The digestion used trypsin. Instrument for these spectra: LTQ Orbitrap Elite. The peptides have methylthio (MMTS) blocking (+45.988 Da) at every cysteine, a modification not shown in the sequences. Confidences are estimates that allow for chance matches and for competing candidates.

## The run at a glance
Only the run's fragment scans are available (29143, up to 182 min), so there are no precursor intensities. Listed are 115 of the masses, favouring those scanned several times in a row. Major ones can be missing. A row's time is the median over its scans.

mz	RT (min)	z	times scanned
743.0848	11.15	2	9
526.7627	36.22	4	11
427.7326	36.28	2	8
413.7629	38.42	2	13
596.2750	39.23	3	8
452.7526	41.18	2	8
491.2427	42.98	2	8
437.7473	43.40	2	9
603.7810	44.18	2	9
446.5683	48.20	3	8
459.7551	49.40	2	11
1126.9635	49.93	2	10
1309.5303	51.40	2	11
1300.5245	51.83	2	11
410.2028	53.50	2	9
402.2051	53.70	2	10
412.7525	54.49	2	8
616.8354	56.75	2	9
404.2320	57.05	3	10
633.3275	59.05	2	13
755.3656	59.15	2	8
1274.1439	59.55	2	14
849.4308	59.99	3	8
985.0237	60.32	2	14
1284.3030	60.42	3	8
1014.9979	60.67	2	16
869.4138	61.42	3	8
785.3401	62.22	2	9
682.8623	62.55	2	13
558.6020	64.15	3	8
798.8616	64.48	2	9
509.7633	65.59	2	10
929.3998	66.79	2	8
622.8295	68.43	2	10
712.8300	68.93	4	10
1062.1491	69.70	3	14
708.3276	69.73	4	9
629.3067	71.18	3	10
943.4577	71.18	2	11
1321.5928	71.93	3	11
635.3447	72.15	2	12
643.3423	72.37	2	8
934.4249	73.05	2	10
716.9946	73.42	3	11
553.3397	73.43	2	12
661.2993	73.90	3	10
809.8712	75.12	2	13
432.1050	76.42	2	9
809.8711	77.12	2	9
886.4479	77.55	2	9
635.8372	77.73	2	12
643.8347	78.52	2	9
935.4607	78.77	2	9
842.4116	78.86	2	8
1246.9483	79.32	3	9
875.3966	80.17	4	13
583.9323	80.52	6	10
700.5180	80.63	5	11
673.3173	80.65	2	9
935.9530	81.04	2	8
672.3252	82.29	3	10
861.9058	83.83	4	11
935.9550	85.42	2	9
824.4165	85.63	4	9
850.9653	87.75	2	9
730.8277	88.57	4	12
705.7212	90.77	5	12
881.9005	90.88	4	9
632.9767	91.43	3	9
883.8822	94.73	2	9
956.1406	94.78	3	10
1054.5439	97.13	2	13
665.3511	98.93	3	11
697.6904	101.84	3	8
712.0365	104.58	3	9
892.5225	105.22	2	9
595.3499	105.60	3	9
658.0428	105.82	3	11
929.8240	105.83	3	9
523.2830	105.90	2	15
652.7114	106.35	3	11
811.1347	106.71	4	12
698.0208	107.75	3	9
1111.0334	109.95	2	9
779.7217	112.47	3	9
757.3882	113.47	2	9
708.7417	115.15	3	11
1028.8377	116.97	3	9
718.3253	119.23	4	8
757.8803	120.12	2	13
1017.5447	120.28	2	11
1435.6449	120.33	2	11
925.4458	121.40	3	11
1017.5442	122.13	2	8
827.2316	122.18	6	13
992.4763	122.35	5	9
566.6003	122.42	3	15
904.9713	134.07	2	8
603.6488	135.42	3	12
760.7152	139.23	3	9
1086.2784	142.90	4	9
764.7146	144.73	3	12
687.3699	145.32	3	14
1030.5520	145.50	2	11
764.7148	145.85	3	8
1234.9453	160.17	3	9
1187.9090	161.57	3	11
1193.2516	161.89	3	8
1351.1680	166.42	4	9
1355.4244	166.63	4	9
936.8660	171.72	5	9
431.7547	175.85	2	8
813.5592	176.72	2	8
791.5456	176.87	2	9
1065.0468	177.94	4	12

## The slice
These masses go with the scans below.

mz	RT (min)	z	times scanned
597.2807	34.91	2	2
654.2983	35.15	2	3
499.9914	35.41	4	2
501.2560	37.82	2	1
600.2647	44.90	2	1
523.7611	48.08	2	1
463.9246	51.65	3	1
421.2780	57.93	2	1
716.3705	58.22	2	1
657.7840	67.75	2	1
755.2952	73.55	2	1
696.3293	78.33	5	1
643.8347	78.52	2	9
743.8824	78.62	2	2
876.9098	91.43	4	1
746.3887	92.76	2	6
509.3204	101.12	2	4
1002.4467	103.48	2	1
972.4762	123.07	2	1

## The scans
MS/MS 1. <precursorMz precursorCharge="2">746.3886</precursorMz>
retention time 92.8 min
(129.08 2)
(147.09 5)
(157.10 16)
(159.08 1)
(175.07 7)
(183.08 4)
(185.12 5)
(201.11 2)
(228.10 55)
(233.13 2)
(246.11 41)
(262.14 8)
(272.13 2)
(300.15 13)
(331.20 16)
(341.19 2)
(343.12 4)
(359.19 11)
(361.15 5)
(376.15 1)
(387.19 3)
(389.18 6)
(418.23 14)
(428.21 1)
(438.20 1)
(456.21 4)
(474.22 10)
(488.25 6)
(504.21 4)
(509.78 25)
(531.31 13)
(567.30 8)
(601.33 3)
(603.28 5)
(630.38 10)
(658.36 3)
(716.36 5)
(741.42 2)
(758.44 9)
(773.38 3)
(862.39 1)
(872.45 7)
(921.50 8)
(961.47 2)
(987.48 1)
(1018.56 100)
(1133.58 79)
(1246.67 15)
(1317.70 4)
Ion assignments: 262.14 = y2; 418.23 = y4; 531.31 = y5; 630.38 = y6; 758.44 = y7; 921.50 = y8; 1018.56 = y9; 509.78 = y9^2; 1133.58 = y10; 567.30 = y10^2; 1246.67 = y11; 1317.70 = y12; 175.07 = b2; 246.11 = b3; 359.19 = b4; 474.22 = b5; 862.39 = b8; 961.47 = b9; 228.10 = b3-18; 341.19 = b4-18; 456.21 = b5-18; 331.20 = a4; 157.10 = GV internal; 300.15 = AID internal; 376.15 = DPY internal; 387.19 = SAID internal; 389.18 = PYQ internal; 488.25 = PYQV internal; 504.21 = DPYQ internal; 601.33 = PYQVL internal; 658.36 = PYQVLG internal
Peptide candidates:
* SSAIDPYQVLGVDK (prob. 99%)

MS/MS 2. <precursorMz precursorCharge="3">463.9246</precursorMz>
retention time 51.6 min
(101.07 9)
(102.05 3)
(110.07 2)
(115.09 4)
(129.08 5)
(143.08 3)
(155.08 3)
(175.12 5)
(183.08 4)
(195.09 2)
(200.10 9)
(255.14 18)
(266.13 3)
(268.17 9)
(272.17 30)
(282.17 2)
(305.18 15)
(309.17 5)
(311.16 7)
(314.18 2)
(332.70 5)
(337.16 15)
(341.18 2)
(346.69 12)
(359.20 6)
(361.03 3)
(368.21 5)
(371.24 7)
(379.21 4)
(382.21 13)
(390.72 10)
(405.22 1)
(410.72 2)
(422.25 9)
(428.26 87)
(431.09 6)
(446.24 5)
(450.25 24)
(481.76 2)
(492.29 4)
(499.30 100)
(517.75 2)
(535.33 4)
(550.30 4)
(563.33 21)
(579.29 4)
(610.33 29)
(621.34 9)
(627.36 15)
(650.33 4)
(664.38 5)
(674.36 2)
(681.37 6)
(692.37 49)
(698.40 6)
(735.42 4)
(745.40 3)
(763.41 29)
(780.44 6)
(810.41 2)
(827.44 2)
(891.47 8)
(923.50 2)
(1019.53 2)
Ion assignments: 175.12 = y1; 272.17 = y2; 371.24 = y3; 428.26 = y4; 499.30 = y5; 627.36 = y6; 314.18 = y6^2; 698.40 = y7; 827.44 = y8; 143.08 = b2; 200.10 = b3; 337.16 = b4; 450.25 = b5; 563.33 = b6; 282.17 = b6^2; 692.37 = b7; 346.69 = b7^2; 763.41 = b8; 382.21 = b8^2; 891.47 = b9; 446.24 = b9^2; 481.76 = b10^2; 1019.53 = b11; 255.14 = y2-17; 610.33 = y6-17; 681.37 = y7-17; 810.41 = y8-17; 923.50 = y9-17; 674.36 = b7-18; 745.40 = b8-18; 115.09 = a2; 309.17 = a4; 422.25 = a5; 535.33 = a6; 664.38 = a7; 735.42 = a8; 195.09 = GH internal; 266.13 = AGH internal; 379.21 = AGHI internal; 101.07 = imm. Q; 110.07 = imm. H
Peptide candidates:
* AAGHILEAQAGVPR (prob. 99%)

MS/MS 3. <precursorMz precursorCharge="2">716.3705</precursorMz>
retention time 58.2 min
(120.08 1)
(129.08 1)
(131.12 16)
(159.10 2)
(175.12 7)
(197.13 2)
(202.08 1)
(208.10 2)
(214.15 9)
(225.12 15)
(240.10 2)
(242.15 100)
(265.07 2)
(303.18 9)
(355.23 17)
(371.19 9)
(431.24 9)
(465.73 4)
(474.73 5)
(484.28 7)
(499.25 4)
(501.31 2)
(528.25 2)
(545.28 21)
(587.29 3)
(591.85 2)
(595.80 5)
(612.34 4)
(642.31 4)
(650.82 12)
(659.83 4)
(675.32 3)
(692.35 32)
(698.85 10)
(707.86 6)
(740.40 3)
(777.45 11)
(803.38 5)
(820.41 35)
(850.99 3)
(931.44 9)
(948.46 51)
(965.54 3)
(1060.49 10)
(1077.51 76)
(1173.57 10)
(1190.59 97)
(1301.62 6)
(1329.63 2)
Ion assignments: 175.12 = y1; 303.18 = y2; 431.24 = y3; 545.28 = y4; 692.35 = y5; 820.41 = y6; 948.46 = y7; 474.73 = y7^2; 1077.51 = y8; 1190.59 = y9; 595.80 = y9^2; 659.83 = y10^2; 242.15 = b2; 355.23 = b3; 484.28 = b4; 612.34 = b5; 740.40 = b6; 528.25 = y4-17; 675.32 = y5-17; 803.38 = y6-17; 931.44 = y7-17; 1060.49 = y8-17; 1173.57 = y9-17; 587.29 = y9-17^2; 1301.62 = y10-17; 650.82 = y10-18^2; 225.12 = b2-17; 707.86 = p-17^2; 371.19 = QIE internal; 499.25 = QIEQ internal; 120.08 = imm. F
Peptide candidates:
* LQIEQQFNQQR (prob. 99%)

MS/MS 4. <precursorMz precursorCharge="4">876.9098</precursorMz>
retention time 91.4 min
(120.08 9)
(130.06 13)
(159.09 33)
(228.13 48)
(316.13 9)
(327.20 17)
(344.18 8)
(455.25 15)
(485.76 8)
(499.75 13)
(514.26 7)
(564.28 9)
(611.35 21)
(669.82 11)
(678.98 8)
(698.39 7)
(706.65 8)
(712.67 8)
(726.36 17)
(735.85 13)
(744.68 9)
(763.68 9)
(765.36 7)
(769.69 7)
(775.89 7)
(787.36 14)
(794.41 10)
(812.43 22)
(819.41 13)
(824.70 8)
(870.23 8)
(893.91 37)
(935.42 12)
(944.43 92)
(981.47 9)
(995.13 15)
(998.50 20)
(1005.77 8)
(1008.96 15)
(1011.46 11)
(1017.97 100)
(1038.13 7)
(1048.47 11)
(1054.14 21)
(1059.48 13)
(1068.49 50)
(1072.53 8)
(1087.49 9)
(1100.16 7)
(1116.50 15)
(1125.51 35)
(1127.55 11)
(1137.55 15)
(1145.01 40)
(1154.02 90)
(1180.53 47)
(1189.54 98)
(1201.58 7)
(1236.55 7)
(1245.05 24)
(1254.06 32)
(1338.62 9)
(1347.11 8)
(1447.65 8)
Ion assignments: 514.26 = y4; 765.36 = y6; 1072.53 = y9; 1201.58 = y10; 1338.62 = y11; 669.82 = y11^2; 726.36 = y12^2; 775.89 = y13^2; 819.41 = y14^2; 893.91 = y15^2; 944.43 = y16^2; 1017.97 = y17^2; 678.98 = y17^3; 1068.49 = y18^2; 712.67 = y18^3; 1125.51 = y19^2; 1154.02 = y20^2; 769.69 = y20^3; 1189.54 = y21^2; 1254.06 = y22^2; 1347.11 = y23^2; 1447.65 = y25^2; 228.13 = b2; 327.20 = b3; 611.35 = b5; 698.39 = b6; 812.43 = b7; 998.50 = b8; 499.75 = b8^2; 1127.55 = b9; 564.28 = b9^2; 735.85 = b13^2; 935.42 = y16-18^2; 1008.96 = y17-18^2; 1059.48 = y18-18^2; 1116.50 = y19-18^2; 1145.01 = y20-18^2; 1180.53 = y21-18^2; 1245.05 = y22-18^2; 794.41 = b7-18; 981.47 = b8-17; 1236.55 = b22-18^2; 120.08 = imm. F; 159.09 = imm. W
Peptide candidates:
* LNVQK[+27.9949]SNWEAGNTFTCSVLHEGLHNHHTEK (prob. 80%)
* LNVQKS[+27.9949]NWEAGNTFTCSVLHEGLHNHHTEK (prob. 10%)

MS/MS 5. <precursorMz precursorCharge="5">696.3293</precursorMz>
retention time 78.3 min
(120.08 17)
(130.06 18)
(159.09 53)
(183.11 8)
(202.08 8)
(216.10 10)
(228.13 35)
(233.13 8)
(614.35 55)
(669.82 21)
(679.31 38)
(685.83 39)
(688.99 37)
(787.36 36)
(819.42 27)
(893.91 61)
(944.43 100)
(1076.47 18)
Ion assignments: 669.82 = y11^2; 819.42 = y14^2; 893.91 = y15^2; 944.43 = y16^2; 228.13 = b2; 202.08 = SN internal; 216.10 = NT internal; 120.08 = imm. F
Peptide candidates:
* LNVQKSNWEAGNTFTCSVLHEGLHNHHTEK via the M+1 peak (prob. 40%)
* LNVQKSNWEAGN[+0.9840]TFTCSVLHEGLHNHHTEK (prob. 5%)
* LNVQKSN[+0.9840]WEAGNTFTCSVLHEGLHNHHTEK (prob. 5%)
* another sequence or form (prob. 50%)

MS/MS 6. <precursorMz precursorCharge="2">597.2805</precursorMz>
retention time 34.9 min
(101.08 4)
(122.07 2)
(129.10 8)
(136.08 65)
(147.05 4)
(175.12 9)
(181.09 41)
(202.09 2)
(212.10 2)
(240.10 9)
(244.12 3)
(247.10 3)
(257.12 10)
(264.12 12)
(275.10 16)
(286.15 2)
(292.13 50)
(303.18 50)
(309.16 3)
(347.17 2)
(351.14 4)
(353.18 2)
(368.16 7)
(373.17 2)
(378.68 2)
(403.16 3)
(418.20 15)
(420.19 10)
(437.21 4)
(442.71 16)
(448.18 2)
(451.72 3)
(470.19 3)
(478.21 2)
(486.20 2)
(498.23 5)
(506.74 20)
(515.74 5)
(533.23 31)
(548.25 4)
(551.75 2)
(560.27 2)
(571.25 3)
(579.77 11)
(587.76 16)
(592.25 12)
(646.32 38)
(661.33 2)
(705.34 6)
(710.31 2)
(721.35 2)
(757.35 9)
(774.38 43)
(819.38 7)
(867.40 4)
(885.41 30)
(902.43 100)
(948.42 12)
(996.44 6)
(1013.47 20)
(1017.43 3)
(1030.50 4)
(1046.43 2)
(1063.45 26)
Ion assignments: 175.12 = y1; 303.18 = y2; 418.20 = y3; 533.23 = y4; 646.32 = y5; 774.38 = y6; 902.43 = y7; 451.72 = y7^2; 1030.50 = y8; 515.74 = y8^2; 292.13 = b2; 420.19 = b3; 548.25 = b4; 661.33 = b5; 286.15 = y2-17; 757.35 = y6-17; 378.68 = y6-18^2; 885.41 = y7-17; 442.71 = y7-18^2; 1013.47 = y8-17; 506.74 = y8-18^2; 275.10 = b2-17; 403.16 = b3-17; 257.12 = QQ internal; 136.08 = imm. Y
Peptide candidates:
* YQQQLDDQR (prob. 99%)
Probably co-isolated: KDENINMGDR, 2+, precursor 596.27. Ions: 347.17 = y3; 373.17 = b3; 478.21 = y4; 592.25 = y5; 705.34 = y6; 819.38 = y7; 948.42 = y8; 1017.43 = b9; 1063.45 = y9

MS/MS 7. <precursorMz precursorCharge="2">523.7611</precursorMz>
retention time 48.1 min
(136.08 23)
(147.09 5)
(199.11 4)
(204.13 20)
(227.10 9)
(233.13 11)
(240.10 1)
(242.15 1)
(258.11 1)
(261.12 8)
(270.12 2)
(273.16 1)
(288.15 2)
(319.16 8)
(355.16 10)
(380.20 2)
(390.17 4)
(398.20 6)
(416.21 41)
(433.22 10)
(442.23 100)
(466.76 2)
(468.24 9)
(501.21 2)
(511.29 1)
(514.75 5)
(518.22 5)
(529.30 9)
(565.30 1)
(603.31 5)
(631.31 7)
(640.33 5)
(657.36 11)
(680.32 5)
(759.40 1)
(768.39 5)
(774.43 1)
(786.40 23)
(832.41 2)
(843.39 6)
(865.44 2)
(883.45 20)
Ion assignments: 204.13 = y2; 319.16 = y3; 416.21 = y4; 529.30 = y5; 657.36 = y6; 786.40 = y7; 883.45 = y8; 442.23 = y8^2; 261.12 = b2; 390.17 = b3; 518.22 = b4; 631.31 = b5; 843.39 = b7; 398.20 = y4-18; 640.33 = y6-17; 768.39 = y7-18; 865.44 = y8-18; 433.22 = y8-18^2; 233.13 = a2; 603.31 = a5; 514.75 = p-18^2; 199.11 = PE-28 internal; 227.10 = PE internal; 240.10 = EQ-18 internal; 242.15 = QL internal; 258.11 = EQ internal; 355.16 = PEQ internal; 468.24 = PEQL internal; 565.30 = PEQLP internal; 680.32 = PEQLPN[+0.9840] internal; 136.08 = imm. Y
Peptide candidates:
* YPEQLPN[+0.9840]GK (prob. 99%)

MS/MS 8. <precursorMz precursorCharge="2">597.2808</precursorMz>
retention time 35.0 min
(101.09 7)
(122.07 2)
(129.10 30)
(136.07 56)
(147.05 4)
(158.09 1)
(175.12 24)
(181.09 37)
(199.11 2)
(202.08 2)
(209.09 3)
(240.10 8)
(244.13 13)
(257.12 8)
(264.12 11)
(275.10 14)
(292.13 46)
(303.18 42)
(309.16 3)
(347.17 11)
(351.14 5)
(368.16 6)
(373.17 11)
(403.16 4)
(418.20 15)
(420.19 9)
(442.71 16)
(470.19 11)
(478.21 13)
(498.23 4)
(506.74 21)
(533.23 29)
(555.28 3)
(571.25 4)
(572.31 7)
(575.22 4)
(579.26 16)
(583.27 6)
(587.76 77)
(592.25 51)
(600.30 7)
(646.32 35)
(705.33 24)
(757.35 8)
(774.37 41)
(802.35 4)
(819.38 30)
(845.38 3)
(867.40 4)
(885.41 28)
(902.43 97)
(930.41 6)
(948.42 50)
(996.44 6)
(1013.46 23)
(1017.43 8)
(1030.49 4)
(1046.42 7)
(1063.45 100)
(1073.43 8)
The same precursor as scan 6 and at about the same time. Recurring here: scan 6's y1, y2, y3, y4, y5, y6, y7 and y8.
Ion assignments: 175.12 = y1; 303.18 = y2; 418.20 = y3; 533.23 = y4; 646.32 = y5; 774.37 = y6; 902.43 = y7; 1030.49 = y8; 292.13 = b2; 420.19 = b3; 158.09 = y1-17; 757.35 = y6-17; 885.41 = y7-17; 442.71 = y7-18^2; 1013.46 = y8-17; 506.74 = y8-18^2; 275.10 = b2-17; 403.16 = b3-17; 257.12 = QQ internal; 136.07 = imm. Y
Peptide candidates:
* YQQQLDDQR (prob. 99%)
Probably co-isolated: KDENINMGDR, 2+, precursor 596.27. Ions: 347.17 = y3; 373.17 = b3; 478.21 = y4; 592.25 = y5; 600.30 = b5; 705.33 = y6; 819.38 = y7; 845.38 = b7; 948.42 = y8; 1017.43 = b9; 1063.45 = y9

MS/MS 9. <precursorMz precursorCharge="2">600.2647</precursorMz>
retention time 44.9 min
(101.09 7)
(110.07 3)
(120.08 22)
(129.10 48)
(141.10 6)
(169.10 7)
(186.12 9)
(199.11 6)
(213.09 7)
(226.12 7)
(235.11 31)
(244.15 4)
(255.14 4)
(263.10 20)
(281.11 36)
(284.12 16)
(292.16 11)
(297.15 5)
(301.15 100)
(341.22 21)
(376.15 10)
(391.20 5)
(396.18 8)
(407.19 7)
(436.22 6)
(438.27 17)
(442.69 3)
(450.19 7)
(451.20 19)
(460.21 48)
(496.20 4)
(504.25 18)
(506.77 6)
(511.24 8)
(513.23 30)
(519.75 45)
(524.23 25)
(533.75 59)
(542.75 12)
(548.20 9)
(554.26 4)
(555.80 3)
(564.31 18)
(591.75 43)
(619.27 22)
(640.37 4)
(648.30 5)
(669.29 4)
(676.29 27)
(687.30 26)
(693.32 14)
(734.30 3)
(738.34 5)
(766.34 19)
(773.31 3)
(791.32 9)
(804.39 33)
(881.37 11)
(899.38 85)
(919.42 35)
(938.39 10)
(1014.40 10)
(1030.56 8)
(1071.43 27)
Ion assignments: 281.11 = y2; 524.23 = y4; 687.30 = y5; 899.38 = y7; 450.19 = y7^2; 1014.40 = y8; 1071.43 = y9; 186.12 = b2; 301.15 = b3; 513.23 = b5; 676.29 = b6; 804.39 = b7; 919.42 = b8; 460.21 = b8^2; 533.75 = b9^2; 263.10 = y2-18; 669.29 = y5-18; 881.37 = y7-18; 169.10 = b2-17; 284.12 = b3-17; 496.20 = b5-17; 451.20 = b8-18^2; 648.30 = a6; 591.75 = p-17^2; 213.09 = DP internal; 292.16 = YK internal; 376.15 = PDY internal; 391.20 = KDF internal; 407.19 = DYK internal; 504.25 = PDYK internal; 554.26 = YKDF internal; 619.27 = PDYKD internal; 766.34 = PDYKDF internal; 120.08 = imm. F
Peptide candidates:
* KGDPDYKDFD (prob. 99%)

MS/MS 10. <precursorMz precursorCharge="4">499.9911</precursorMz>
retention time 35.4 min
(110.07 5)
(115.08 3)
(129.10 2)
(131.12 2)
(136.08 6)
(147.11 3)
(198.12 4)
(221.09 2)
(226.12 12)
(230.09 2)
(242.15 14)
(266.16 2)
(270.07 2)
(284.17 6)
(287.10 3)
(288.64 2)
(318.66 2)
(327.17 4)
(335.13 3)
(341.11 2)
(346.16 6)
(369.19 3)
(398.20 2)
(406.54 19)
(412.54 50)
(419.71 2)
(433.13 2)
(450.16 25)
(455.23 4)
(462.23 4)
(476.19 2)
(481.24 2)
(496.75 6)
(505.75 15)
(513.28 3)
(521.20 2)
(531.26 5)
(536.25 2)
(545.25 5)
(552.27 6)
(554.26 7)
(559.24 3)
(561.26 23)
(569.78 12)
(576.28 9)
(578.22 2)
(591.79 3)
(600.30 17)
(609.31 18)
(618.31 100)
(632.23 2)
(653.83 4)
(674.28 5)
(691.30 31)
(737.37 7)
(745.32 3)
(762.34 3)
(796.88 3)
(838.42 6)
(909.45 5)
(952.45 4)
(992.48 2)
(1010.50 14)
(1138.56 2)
Ion assignments: 147.11 = y1; 284.17 = y2; 513.28 = y4; 737.37 = y6; 369.19 = y6^2; 838.42 = y7; 419.71 = y7^2; 909.45 = y8; 455.23 = y8^2; 1010.50 = y9; 505.75 = y9^2; 1138.56 = y10; 569.78 = y10^2; 618.31 = y11^2; 412.54 = y11^3; 653.83 = y12^2; 796.88 = y15^2; 242.15 = b2; 462.23 = b4; 576.28 = b5; 691.30 = b6; 762.34 = b7; 992.48 = y9-18; 496.75 = y9-18^2; 609.31 = y11-18^2; 674.28 = b6-17; 745.32 = b7-17; 221.09 = YG internal; 226.12 = PQ internal; 287.10 = GND internal; 327.17 = PQT internal; 335.13 = YGN internal; 398.20 = APQT internal; 450.16 = YGND internal; 110.07 = imm. H; 136.08 = imm. Y
Peptide candidates:
* IQYGNDAPQTATHSTQHK (prob. 99%)

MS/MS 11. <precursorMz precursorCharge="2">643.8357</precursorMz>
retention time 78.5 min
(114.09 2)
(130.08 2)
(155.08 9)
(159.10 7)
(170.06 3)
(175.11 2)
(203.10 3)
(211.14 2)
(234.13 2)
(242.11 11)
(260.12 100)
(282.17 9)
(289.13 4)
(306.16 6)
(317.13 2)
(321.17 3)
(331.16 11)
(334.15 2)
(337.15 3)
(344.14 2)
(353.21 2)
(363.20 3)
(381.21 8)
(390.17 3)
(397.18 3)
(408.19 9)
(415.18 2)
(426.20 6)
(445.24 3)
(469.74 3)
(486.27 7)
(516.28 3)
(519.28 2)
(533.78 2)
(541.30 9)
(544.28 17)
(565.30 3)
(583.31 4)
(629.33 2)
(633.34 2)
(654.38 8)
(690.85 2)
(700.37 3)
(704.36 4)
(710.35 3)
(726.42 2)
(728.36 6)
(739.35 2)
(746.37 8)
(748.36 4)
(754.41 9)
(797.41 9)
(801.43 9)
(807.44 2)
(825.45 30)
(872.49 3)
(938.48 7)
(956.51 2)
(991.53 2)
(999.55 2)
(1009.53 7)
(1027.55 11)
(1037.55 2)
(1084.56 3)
Ion assignments: 260.12 = y3; 331.16 = y4; 541.30 = y6; 704.36 = y7; 1084.56 = y11; 203.10 = b2; 583.31 = b6; 746.37 = b7; 956.51 = b9; 1027.55 = b10; 242.11 = y3-18; 565.30 = b6-18; 728.36 = b7-18; 1009.53 = b10-18; 175.11 = a2; 999.55 = a10; 155.08 = PG internal; 211.14 = PL internal; 381.21 = PPSV internal; 445.24 = YPLA internal; 544.28 = PPSVY internal
Peptide candidates:
* TTPPSVYPLAPGS (prob. 85%)
* another sequence or form (prob. 15%)

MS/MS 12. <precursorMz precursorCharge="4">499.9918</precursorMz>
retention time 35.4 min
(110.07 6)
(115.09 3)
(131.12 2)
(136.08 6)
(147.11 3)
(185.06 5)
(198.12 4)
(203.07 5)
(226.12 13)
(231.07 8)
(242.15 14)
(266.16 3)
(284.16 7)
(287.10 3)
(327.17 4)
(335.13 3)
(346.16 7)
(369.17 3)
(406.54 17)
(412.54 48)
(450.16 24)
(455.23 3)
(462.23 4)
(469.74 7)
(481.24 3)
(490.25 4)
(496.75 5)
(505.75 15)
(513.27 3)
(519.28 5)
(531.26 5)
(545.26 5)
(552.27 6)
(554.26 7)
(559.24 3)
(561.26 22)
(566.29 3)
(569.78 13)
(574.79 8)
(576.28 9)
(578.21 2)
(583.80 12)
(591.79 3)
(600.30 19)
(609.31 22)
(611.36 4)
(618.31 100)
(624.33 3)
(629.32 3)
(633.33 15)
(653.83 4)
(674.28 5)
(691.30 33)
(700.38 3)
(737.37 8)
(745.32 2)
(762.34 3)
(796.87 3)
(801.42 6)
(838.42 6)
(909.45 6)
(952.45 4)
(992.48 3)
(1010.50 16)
Same precursor as scan 10 and at about the same time. The peaks in common include that scan's y8^2, y9, y9^2, y10^2, y11^2, y11^3, y12^2 and y15^2.
Ion assignments: 147.11 = y1; 513.27 = y4; 600.30 = y5; 737.37 = y6; 838.42 = y7; 909.45 = y8; 455.23 = y8^2; 1010.50 = y9; 505.75 = y9^2; 569.78 = y10^2; 618.31 = y11^2; 412.54 = y11^3; 653.83 = y12^2; 796.87 = y15^2; 242.15 = b2; 462.23 = b4; 576.28 = b5; 691.30 = b6; 762.34 = b7; 992.48 = y9-18; 496.75 = y9-18^2; 561.26 = y10-17^2; 609.31 = y11-18^2; 674.28 = b6-17; 745.32 = b7-17; 226.12 = PQ internal; 287.10 = GND internal; 327.17 = PQT internal; 335.13 = YGN internal; 450.16 = YGND internal; 110.07 = imm. H; 136.08 = imm. Y
Peptide candidates:
* IQYGNDAPQTATHSTQHK (prob. 99%)

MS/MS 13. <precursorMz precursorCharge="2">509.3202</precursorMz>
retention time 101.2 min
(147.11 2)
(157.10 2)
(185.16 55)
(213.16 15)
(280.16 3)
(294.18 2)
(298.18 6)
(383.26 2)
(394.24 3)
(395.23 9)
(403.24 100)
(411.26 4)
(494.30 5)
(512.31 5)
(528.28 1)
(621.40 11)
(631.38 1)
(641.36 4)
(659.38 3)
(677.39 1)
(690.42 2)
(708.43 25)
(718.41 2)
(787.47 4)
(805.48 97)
Ion assignments: 147.11 = y1; 294.18 = y2; 395.23 = y3; 621.40 = y5; 708.43 = y6; 805.48 = y7; 403.24 = y7^2; 213.16 = b2; 690.42 = y6-18; 787.47 = y7-18; 394.24 = y7-18^2; 280.16 = IPS-18 internal; 298.18 = IPS internal; 411.26 = IPSL internal; 512.31 = PSLLT internal; 659.38 = PSLLTF internal
Peptide candidates:
* VIPSLLTFK (prob. 99%)

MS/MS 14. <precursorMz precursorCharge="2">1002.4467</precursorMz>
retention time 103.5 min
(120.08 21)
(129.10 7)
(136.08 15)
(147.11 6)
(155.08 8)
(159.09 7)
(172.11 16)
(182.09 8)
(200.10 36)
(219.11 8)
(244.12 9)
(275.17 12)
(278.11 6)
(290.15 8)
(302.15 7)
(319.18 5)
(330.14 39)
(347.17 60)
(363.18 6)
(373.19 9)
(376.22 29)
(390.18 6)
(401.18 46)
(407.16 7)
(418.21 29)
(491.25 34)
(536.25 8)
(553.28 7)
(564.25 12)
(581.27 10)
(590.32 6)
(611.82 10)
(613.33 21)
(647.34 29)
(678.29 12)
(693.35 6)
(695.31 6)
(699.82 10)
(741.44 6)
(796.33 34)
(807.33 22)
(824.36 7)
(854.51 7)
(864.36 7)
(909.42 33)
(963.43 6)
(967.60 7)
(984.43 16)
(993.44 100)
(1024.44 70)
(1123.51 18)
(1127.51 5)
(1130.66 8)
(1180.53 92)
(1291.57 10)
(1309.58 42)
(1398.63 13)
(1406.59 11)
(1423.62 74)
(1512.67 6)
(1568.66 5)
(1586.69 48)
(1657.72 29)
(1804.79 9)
Ion assignments: 147.11 = y1; 275.17 = y3; 376.22 = y4; 491.25 = y5; 590.32 = y6; 647.34 = y7; 796.33 = y8; 909.42 = y9; 1024.44 = y10; 1123.51 = y11; 1180.53 = y12; 1309.58 = y13; 1423.62 = y14; 1586.69 = y15; 1657.72 = y16; 1804.79 = y17; 200.10 = b2; 347.17 = b3; 418.21 = b4; 581.27 = b5; 695.31 = b6; 824.36 = b7; 1291.57 = y13-18; 1406.59 = y14-17; 1568.66 = y15-18; 182.09 = b2-18; 330.14 = b3-17; 401.18 = b4-17; 564.25 = b5-17; 678.29 = b6-17; 807.33 = b7-17; 864.36 = b8-17; 963.43 = b9-17; 172.11 = a2; 319.18 = a3; 553.28 = a5; 993.44 = p-18^2; 219.11 = AF internal; 278.11 = YN internal; 290.15 = AFA internal; 407.16 = YNE internal; 120.08 = imm. F; 136.08 = imm. Y
Peptide candidates:
* QAFAYNEGVDLCGVDTGAK (prob. 99%)

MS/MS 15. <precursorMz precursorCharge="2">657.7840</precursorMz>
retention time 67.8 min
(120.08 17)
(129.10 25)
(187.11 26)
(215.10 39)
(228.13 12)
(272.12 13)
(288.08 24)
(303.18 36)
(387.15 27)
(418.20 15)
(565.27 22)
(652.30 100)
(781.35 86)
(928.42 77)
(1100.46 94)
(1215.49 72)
Ion assignments: 303.18 = y3; 418.20 = y4; 565.27 = y5; 652.30 = y6; 781.35 = y7; 928.42 = y8; 1100.46 = y10; 1215.49 = y11; 215.10 = b2; 272.12 = b3; 387.15 = b4; 187.11 = a2; 288.08 = DGD internal; 120.08 = imm. F
Peptide candidates:
* VDGDFESFDGAR (prob. 99%)

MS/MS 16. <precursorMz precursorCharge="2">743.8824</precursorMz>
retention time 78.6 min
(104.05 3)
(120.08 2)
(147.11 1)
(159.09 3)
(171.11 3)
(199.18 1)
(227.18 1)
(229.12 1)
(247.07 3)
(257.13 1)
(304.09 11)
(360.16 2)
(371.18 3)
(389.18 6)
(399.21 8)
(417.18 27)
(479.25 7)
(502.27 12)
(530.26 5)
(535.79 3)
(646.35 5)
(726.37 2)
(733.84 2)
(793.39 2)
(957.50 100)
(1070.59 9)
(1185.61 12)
Ion assignments: 147.11 = y1; 646.35 = y6; 957.50 = y9; 479.25 = y9^2; 1070.59 = y10; 535.79 = y10^2; 1185.61 = y11; 171.11 = b2; 417.18 = b4; 530.26 = b5; 389.18 = a4; 502.27 = a5; 229.12 = DL internal; 247.07 = MD internal; 304.09 = GMD internal; 360.16 = MDL internal; 104.05 = imm. M
Peptide candidates:
* IGMDLPDVQANSVK (prob. 90%)

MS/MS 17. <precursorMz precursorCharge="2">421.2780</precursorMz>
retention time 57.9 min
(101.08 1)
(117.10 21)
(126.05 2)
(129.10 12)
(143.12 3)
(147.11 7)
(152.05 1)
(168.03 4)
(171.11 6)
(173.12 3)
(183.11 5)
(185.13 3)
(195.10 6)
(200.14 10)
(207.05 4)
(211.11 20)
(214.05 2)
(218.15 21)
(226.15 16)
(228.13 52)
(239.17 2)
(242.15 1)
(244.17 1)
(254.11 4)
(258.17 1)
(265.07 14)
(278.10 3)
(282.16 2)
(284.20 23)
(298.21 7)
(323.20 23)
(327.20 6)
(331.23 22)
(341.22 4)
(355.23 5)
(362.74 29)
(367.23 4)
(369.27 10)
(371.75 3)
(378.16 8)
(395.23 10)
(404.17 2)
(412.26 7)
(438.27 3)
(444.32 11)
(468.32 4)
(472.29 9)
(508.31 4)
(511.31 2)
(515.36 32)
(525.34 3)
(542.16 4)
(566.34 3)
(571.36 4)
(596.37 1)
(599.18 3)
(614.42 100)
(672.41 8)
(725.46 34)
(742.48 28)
Ion assignments: 218.15 = y2; 331.23 = y3; 444.32 = y4; 515.36 = y5; 614.42 = y6; 742.48 = y7; 371.75 = y7^2; 228.13 = b2; 327.20 = b3; 129.10 = y1-18; 725.46 = y7-17; 211.11 = b2-17; 200.14 = a2; 143.12 = VA-28 internal; 171.11 = VA internal; 284.20 = VAL internal; 412.26 = QVAL internal
Peptide candidates:
* VQVALIAK (prob. 99%)

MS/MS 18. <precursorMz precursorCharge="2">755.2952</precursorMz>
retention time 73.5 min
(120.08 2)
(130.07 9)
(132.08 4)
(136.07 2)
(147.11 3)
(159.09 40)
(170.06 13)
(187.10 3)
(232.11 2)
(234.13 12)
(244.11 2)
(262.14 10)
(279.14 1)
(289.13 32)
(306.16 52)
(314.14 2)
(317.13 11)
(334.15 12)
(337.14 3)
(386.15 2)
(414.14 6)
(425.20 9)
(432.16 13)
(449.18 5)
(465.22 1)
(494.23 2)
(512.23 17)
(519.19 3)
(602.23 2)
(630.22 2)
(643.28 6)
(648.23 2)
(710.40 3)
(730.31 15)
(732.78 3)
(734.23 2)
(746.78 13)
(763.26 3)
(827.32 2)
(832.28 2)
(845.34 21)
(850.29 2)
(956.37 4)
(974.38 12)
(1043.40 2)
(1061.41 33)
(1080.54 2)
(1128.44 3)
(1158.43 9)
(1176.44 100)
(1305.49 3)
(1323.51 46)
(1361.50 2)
Ion assignments: 147.11 = y1; 262.14 = y2; 425.20 = y3; 512.23 = y4; 643.28 = y5; 730.31 = y6; 845.34 = y7; 974.38 = y8; 1061.41 = y9; 1176.44 = y10; 1323.51 = y11; 334.15 = b2; 449.18 = b3; 494.23 = y4-18; 827.32 = y7-18; 956.37 = y8-18; 1043.40 = y9-18; 1158.43 = y10-18; 1305.49 = y11-18; 306.16 = a2; 746.78 = p-17^2; 120.08 = imm. F; 136.07 = imm. Y; 159.09 = imm. W
Peptide candidates:
* WFDSEDSMSYDK (prob. 99%)

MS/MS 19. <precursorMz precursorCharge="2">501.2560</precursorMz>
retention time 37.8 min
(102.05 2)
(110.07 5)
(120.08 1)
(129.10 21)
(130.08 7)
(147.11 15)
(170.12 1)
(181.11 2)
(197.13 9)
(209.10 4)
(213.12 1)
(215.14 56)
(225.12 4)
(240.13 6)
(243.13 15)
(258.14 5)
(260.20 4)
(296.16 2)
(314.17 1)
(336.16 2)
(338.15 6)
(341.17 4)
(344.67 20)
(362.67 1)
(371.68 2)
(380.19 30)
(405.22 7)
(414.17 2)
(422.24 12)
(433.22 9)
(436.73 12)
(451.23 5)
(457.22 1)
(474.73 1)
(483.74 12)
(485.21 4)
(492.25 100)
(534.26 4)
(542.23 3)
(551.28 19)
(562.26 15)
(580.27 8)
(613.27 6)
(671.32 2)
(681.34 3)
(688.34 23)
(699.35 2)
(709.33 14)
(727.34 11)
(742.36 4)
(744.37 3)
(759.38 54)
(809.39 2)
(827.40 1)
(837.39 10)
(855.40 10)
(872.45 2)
Ion assignments: 147.11 = y1; 422.24 = y3; 551.28 = y4; 688.34 = y5; 344.67 = y5^2; 759.38 = y6; 380.19 = y6^2; 436.73 = y7^2; 243.13 = b2; 314.17 = b3; 451.23 = b4; 580.27 = b5; 727.34 = b6; 855.40 = b7; 130.08 = y1-17; 258.14 = y2-17; 671.32 = y5-17; 336.16 = y5-17^2; 742.36 = y6-17; 371.68 = y6-17^2; 225.12 = b2-18; 296.16 = b3-18; 433.22 = b4-18; 562.26 = b5-18; 709.33 = b6-18; 837.39 = b7-18; 215.14 = a2; 699.35 = a6; 827.40 = a7; 492.25 = p-18^2; 181.11 = AH-28 internal; 209.10 = AH internal; 338.15 = AHE internal; 414.17 = HEF internal; 485.21 = AHEF internal; 542.23 = HEFQ internal; 110.07 = imm. H; 120.08 = imm. F
Peptide candidates:
* EIAHEFQK (prob. 99%)

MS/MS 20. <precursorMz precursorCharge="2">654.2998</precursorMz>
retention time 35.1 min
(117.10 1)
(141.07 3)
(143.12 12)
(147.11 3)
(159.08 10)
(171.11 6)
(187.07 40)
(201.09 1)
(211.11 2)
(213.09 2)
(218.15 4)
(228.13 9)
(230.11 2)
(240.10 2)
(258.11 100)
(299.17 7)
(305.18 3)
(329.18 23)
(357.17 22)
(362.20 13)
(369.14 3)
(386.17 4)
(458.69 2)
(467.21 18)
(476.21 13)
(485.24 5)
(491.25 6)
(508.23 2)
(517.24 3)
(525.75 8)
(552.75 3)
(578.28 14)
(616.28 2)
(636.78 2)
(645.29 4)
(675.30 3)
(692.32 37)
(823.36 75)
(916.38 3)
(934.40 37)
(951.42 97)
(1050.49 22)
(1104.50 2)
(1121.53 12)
Ion assignments: 147.11 = y1; 218.15 = y2; 305.18 = y3; 362.20 = y4; 491.25 = y5; 578.28 = y6; 692.32 = y7; 823.36 = y8; 951.42 = y9; 476.21 = y9^2; 1050.49 = y10; 525.75 = y10^2; 1121.53 = y11; 187.07 = b2; 258.11 = b3; 357.17 = b4; 485.24 = b5; 616.28 = b6; 675.30 = y7-17; 934.40 = y9-17; 467.21 = y9-18^2; 517.24 = y10-17^2; 1104.50 = y11-17; 552.75 = y11-17^2; 240.10 = b3-18; 159.08 = a2; 230.11 = a3; 329.18 = a4; 645.29 = p-18^2; 143.12 = AV-28 internal; 171.11 = AV internal; 201.09 = EA internal; 228.13 = VQ internal; 299.17 = AVQ internal
Peptide candidates:
* GEAVQMNSEGSAK (prob. 99%)

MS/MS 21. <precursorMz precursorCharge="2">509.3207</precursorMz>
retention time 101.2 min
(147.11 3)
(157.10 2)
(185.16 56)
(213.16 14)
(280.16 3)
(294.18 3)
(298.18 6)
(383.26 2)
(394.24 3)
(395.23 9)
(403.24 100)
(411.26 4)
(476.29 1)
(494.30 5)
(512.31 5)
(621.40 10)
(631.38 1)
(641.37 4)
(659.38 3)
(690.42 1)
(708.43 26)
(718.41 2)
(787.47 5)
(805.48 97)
The same precursor as scan 13 and at about the same time. Recurring here: that scan's b2, y1, y2, y3, y5, y6, y7 and y7^2.
Ion assignments: 147.11 = y1; 294.18 = y2; 395.23 = y3; 621.40 = y5; 708.43 = y6; 805.48 = y7; 403.24 = y7^2; 213.16 = b2; 690.42 = y6-18; 787.47 = y7-18; 394.24 = y7-18^2; 280.16 = IPS-18 internal; 298.18 = IPS internal; 411.26 = IPSL internal; 512.31 = PSLLT internal; 659.38 = PSLLTF internal
Peptide candidates:
* VIPSLLTFK (prob. 99%)

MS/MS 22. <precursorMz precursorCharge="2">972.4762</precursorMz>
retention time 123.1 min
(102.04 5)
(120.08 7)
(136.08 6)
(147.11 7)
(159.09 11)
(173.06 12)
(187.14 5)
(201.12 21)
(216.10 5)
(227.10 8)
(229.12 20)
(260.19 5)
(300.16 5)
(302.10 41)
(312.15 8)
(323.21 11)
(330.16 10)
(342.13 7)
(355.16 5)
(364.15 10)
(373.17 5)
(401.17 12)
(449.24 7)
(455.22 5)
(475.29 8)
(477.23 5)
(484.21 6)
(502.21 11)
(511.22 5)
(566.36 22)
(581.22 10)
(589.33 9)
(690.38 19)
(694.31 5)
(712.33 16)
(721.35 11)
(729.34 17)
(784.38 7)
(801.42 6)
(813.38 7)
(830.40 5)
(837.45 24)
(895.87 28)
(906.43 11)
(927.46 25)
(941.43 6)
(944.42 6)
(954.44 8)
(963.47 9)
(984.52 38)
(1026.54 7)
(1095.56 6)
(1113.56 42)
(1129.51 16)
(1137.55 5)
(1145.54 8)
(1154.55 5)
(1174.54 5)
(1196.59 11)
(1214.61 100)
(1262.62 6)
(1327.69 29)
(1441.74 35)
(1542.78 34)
Ion assignments: 147.11 = y1; 260.19 = y2; 475.29 = y4; 589.33 = y5; 690.38 = y6; 837.45 = y7; 984.52 = y8; 1113.56 = y9; 1214.61 = y10; 1327.69 = y11; 1441.74 = y12; 1542.78 = y13; 302.10 = b3; 401.17 = b4; 502.21 = b5; 729.34 = b7; 830.40 = b8; 1095.56 = y9-18; 1196.59 = y10-18; 484.21 = b5-18; 373.17 = a4; 216.10 = TN internal; 229.12 = EV internal; 312.15 = EVT-18 internal; 330.16 = EVT internal; 120.08 = imm. F
Peptide candidates:
* GDEVTNLTEFFTNSQIK via the M+1 peak (prob. 99%)

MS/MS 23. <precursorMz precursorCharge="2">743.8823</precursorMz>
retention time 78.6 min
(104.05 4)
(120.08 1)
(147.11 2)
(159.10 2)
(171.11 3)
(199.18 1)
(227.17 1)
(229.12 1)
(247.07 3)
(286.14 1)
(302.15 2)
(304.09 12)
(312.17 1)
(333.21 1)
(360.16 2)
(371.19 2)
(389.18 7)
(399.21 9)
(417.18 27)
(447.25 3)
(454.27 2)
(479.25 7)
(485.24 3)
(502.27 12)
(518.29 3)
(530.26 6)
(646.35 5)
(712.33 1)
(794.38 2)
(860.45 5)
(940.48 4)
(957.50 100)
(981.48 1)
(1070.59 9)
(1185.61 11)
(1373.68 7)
The same precursor as scan 16 and at about the same time. Shared peaks include scan 16's b4, b5, y1, y6, y9, y9^2, y10 and y11.
Ion assignments: 147.11 = y1; 333.21 = y3; 447.25 = y4; 518.29 = y5; 646.35 = y6; 860.45 = y8; 957.50 = y9; 479.25 = y9^2; 1070.59 = y10; 1185.61 = y11; 1373.68 = y13; 171.11 = b2; 302.15 = b3; 417.18 = b4; 530.26 = b5; 940.48 = y9-17; 389.18 = a4; 502.27 = a5; 229.12 = DL internal; 247.07 = MD internal; 304.09 = GMD internal; 360.16 = MDL internal; 104.05 = imm. M
Peptide candidates:
* IGMDLPDVQANSVK (prob. 99%)

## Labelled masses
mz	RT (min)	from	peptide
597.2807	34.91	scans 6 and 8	YQQQLDDQR
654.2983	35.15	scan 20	GEAVQMNSEGSAK
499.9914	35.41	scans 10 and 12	IQYGNDAPQTATHSTQHK
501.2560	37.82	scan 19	EIAHEFQK
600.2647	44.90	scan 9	KGDPDYKDFD
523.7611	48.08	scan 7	YPEQLPN[+0.9840]GK
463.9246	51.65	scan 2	AAGHILEAQAGVPR
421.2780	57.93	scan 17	VQVALIAK
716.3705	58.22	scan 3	LQIEQQFNQQR
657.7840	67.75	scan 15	VDGDFESFDGAR
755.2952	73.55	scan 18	WFDSEDSMSYDK
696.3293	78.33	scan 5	LNVQKSNWEAGNTFTCSVLHEGLHNHHTEK via the M+1 peak (only a guess)
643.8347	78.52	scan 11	TTPPSVYPLAPGS
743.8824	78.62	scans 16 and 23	IGMDLPDVQANSVK
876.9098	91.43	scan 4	LNVQK[+27.9949]SNWEAGNTFTCSVLHEGLHNHHTEK (site uncertain)
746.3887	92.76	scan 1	SSAIDPYQVLGVDK
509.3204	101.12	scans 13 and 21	VIPSLLTFK
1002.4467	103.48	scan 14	QAFAYNEGVDLCGVDTGAK
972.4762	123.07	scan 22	GDEVTNLTEFFTNSQIK via the M+1 peak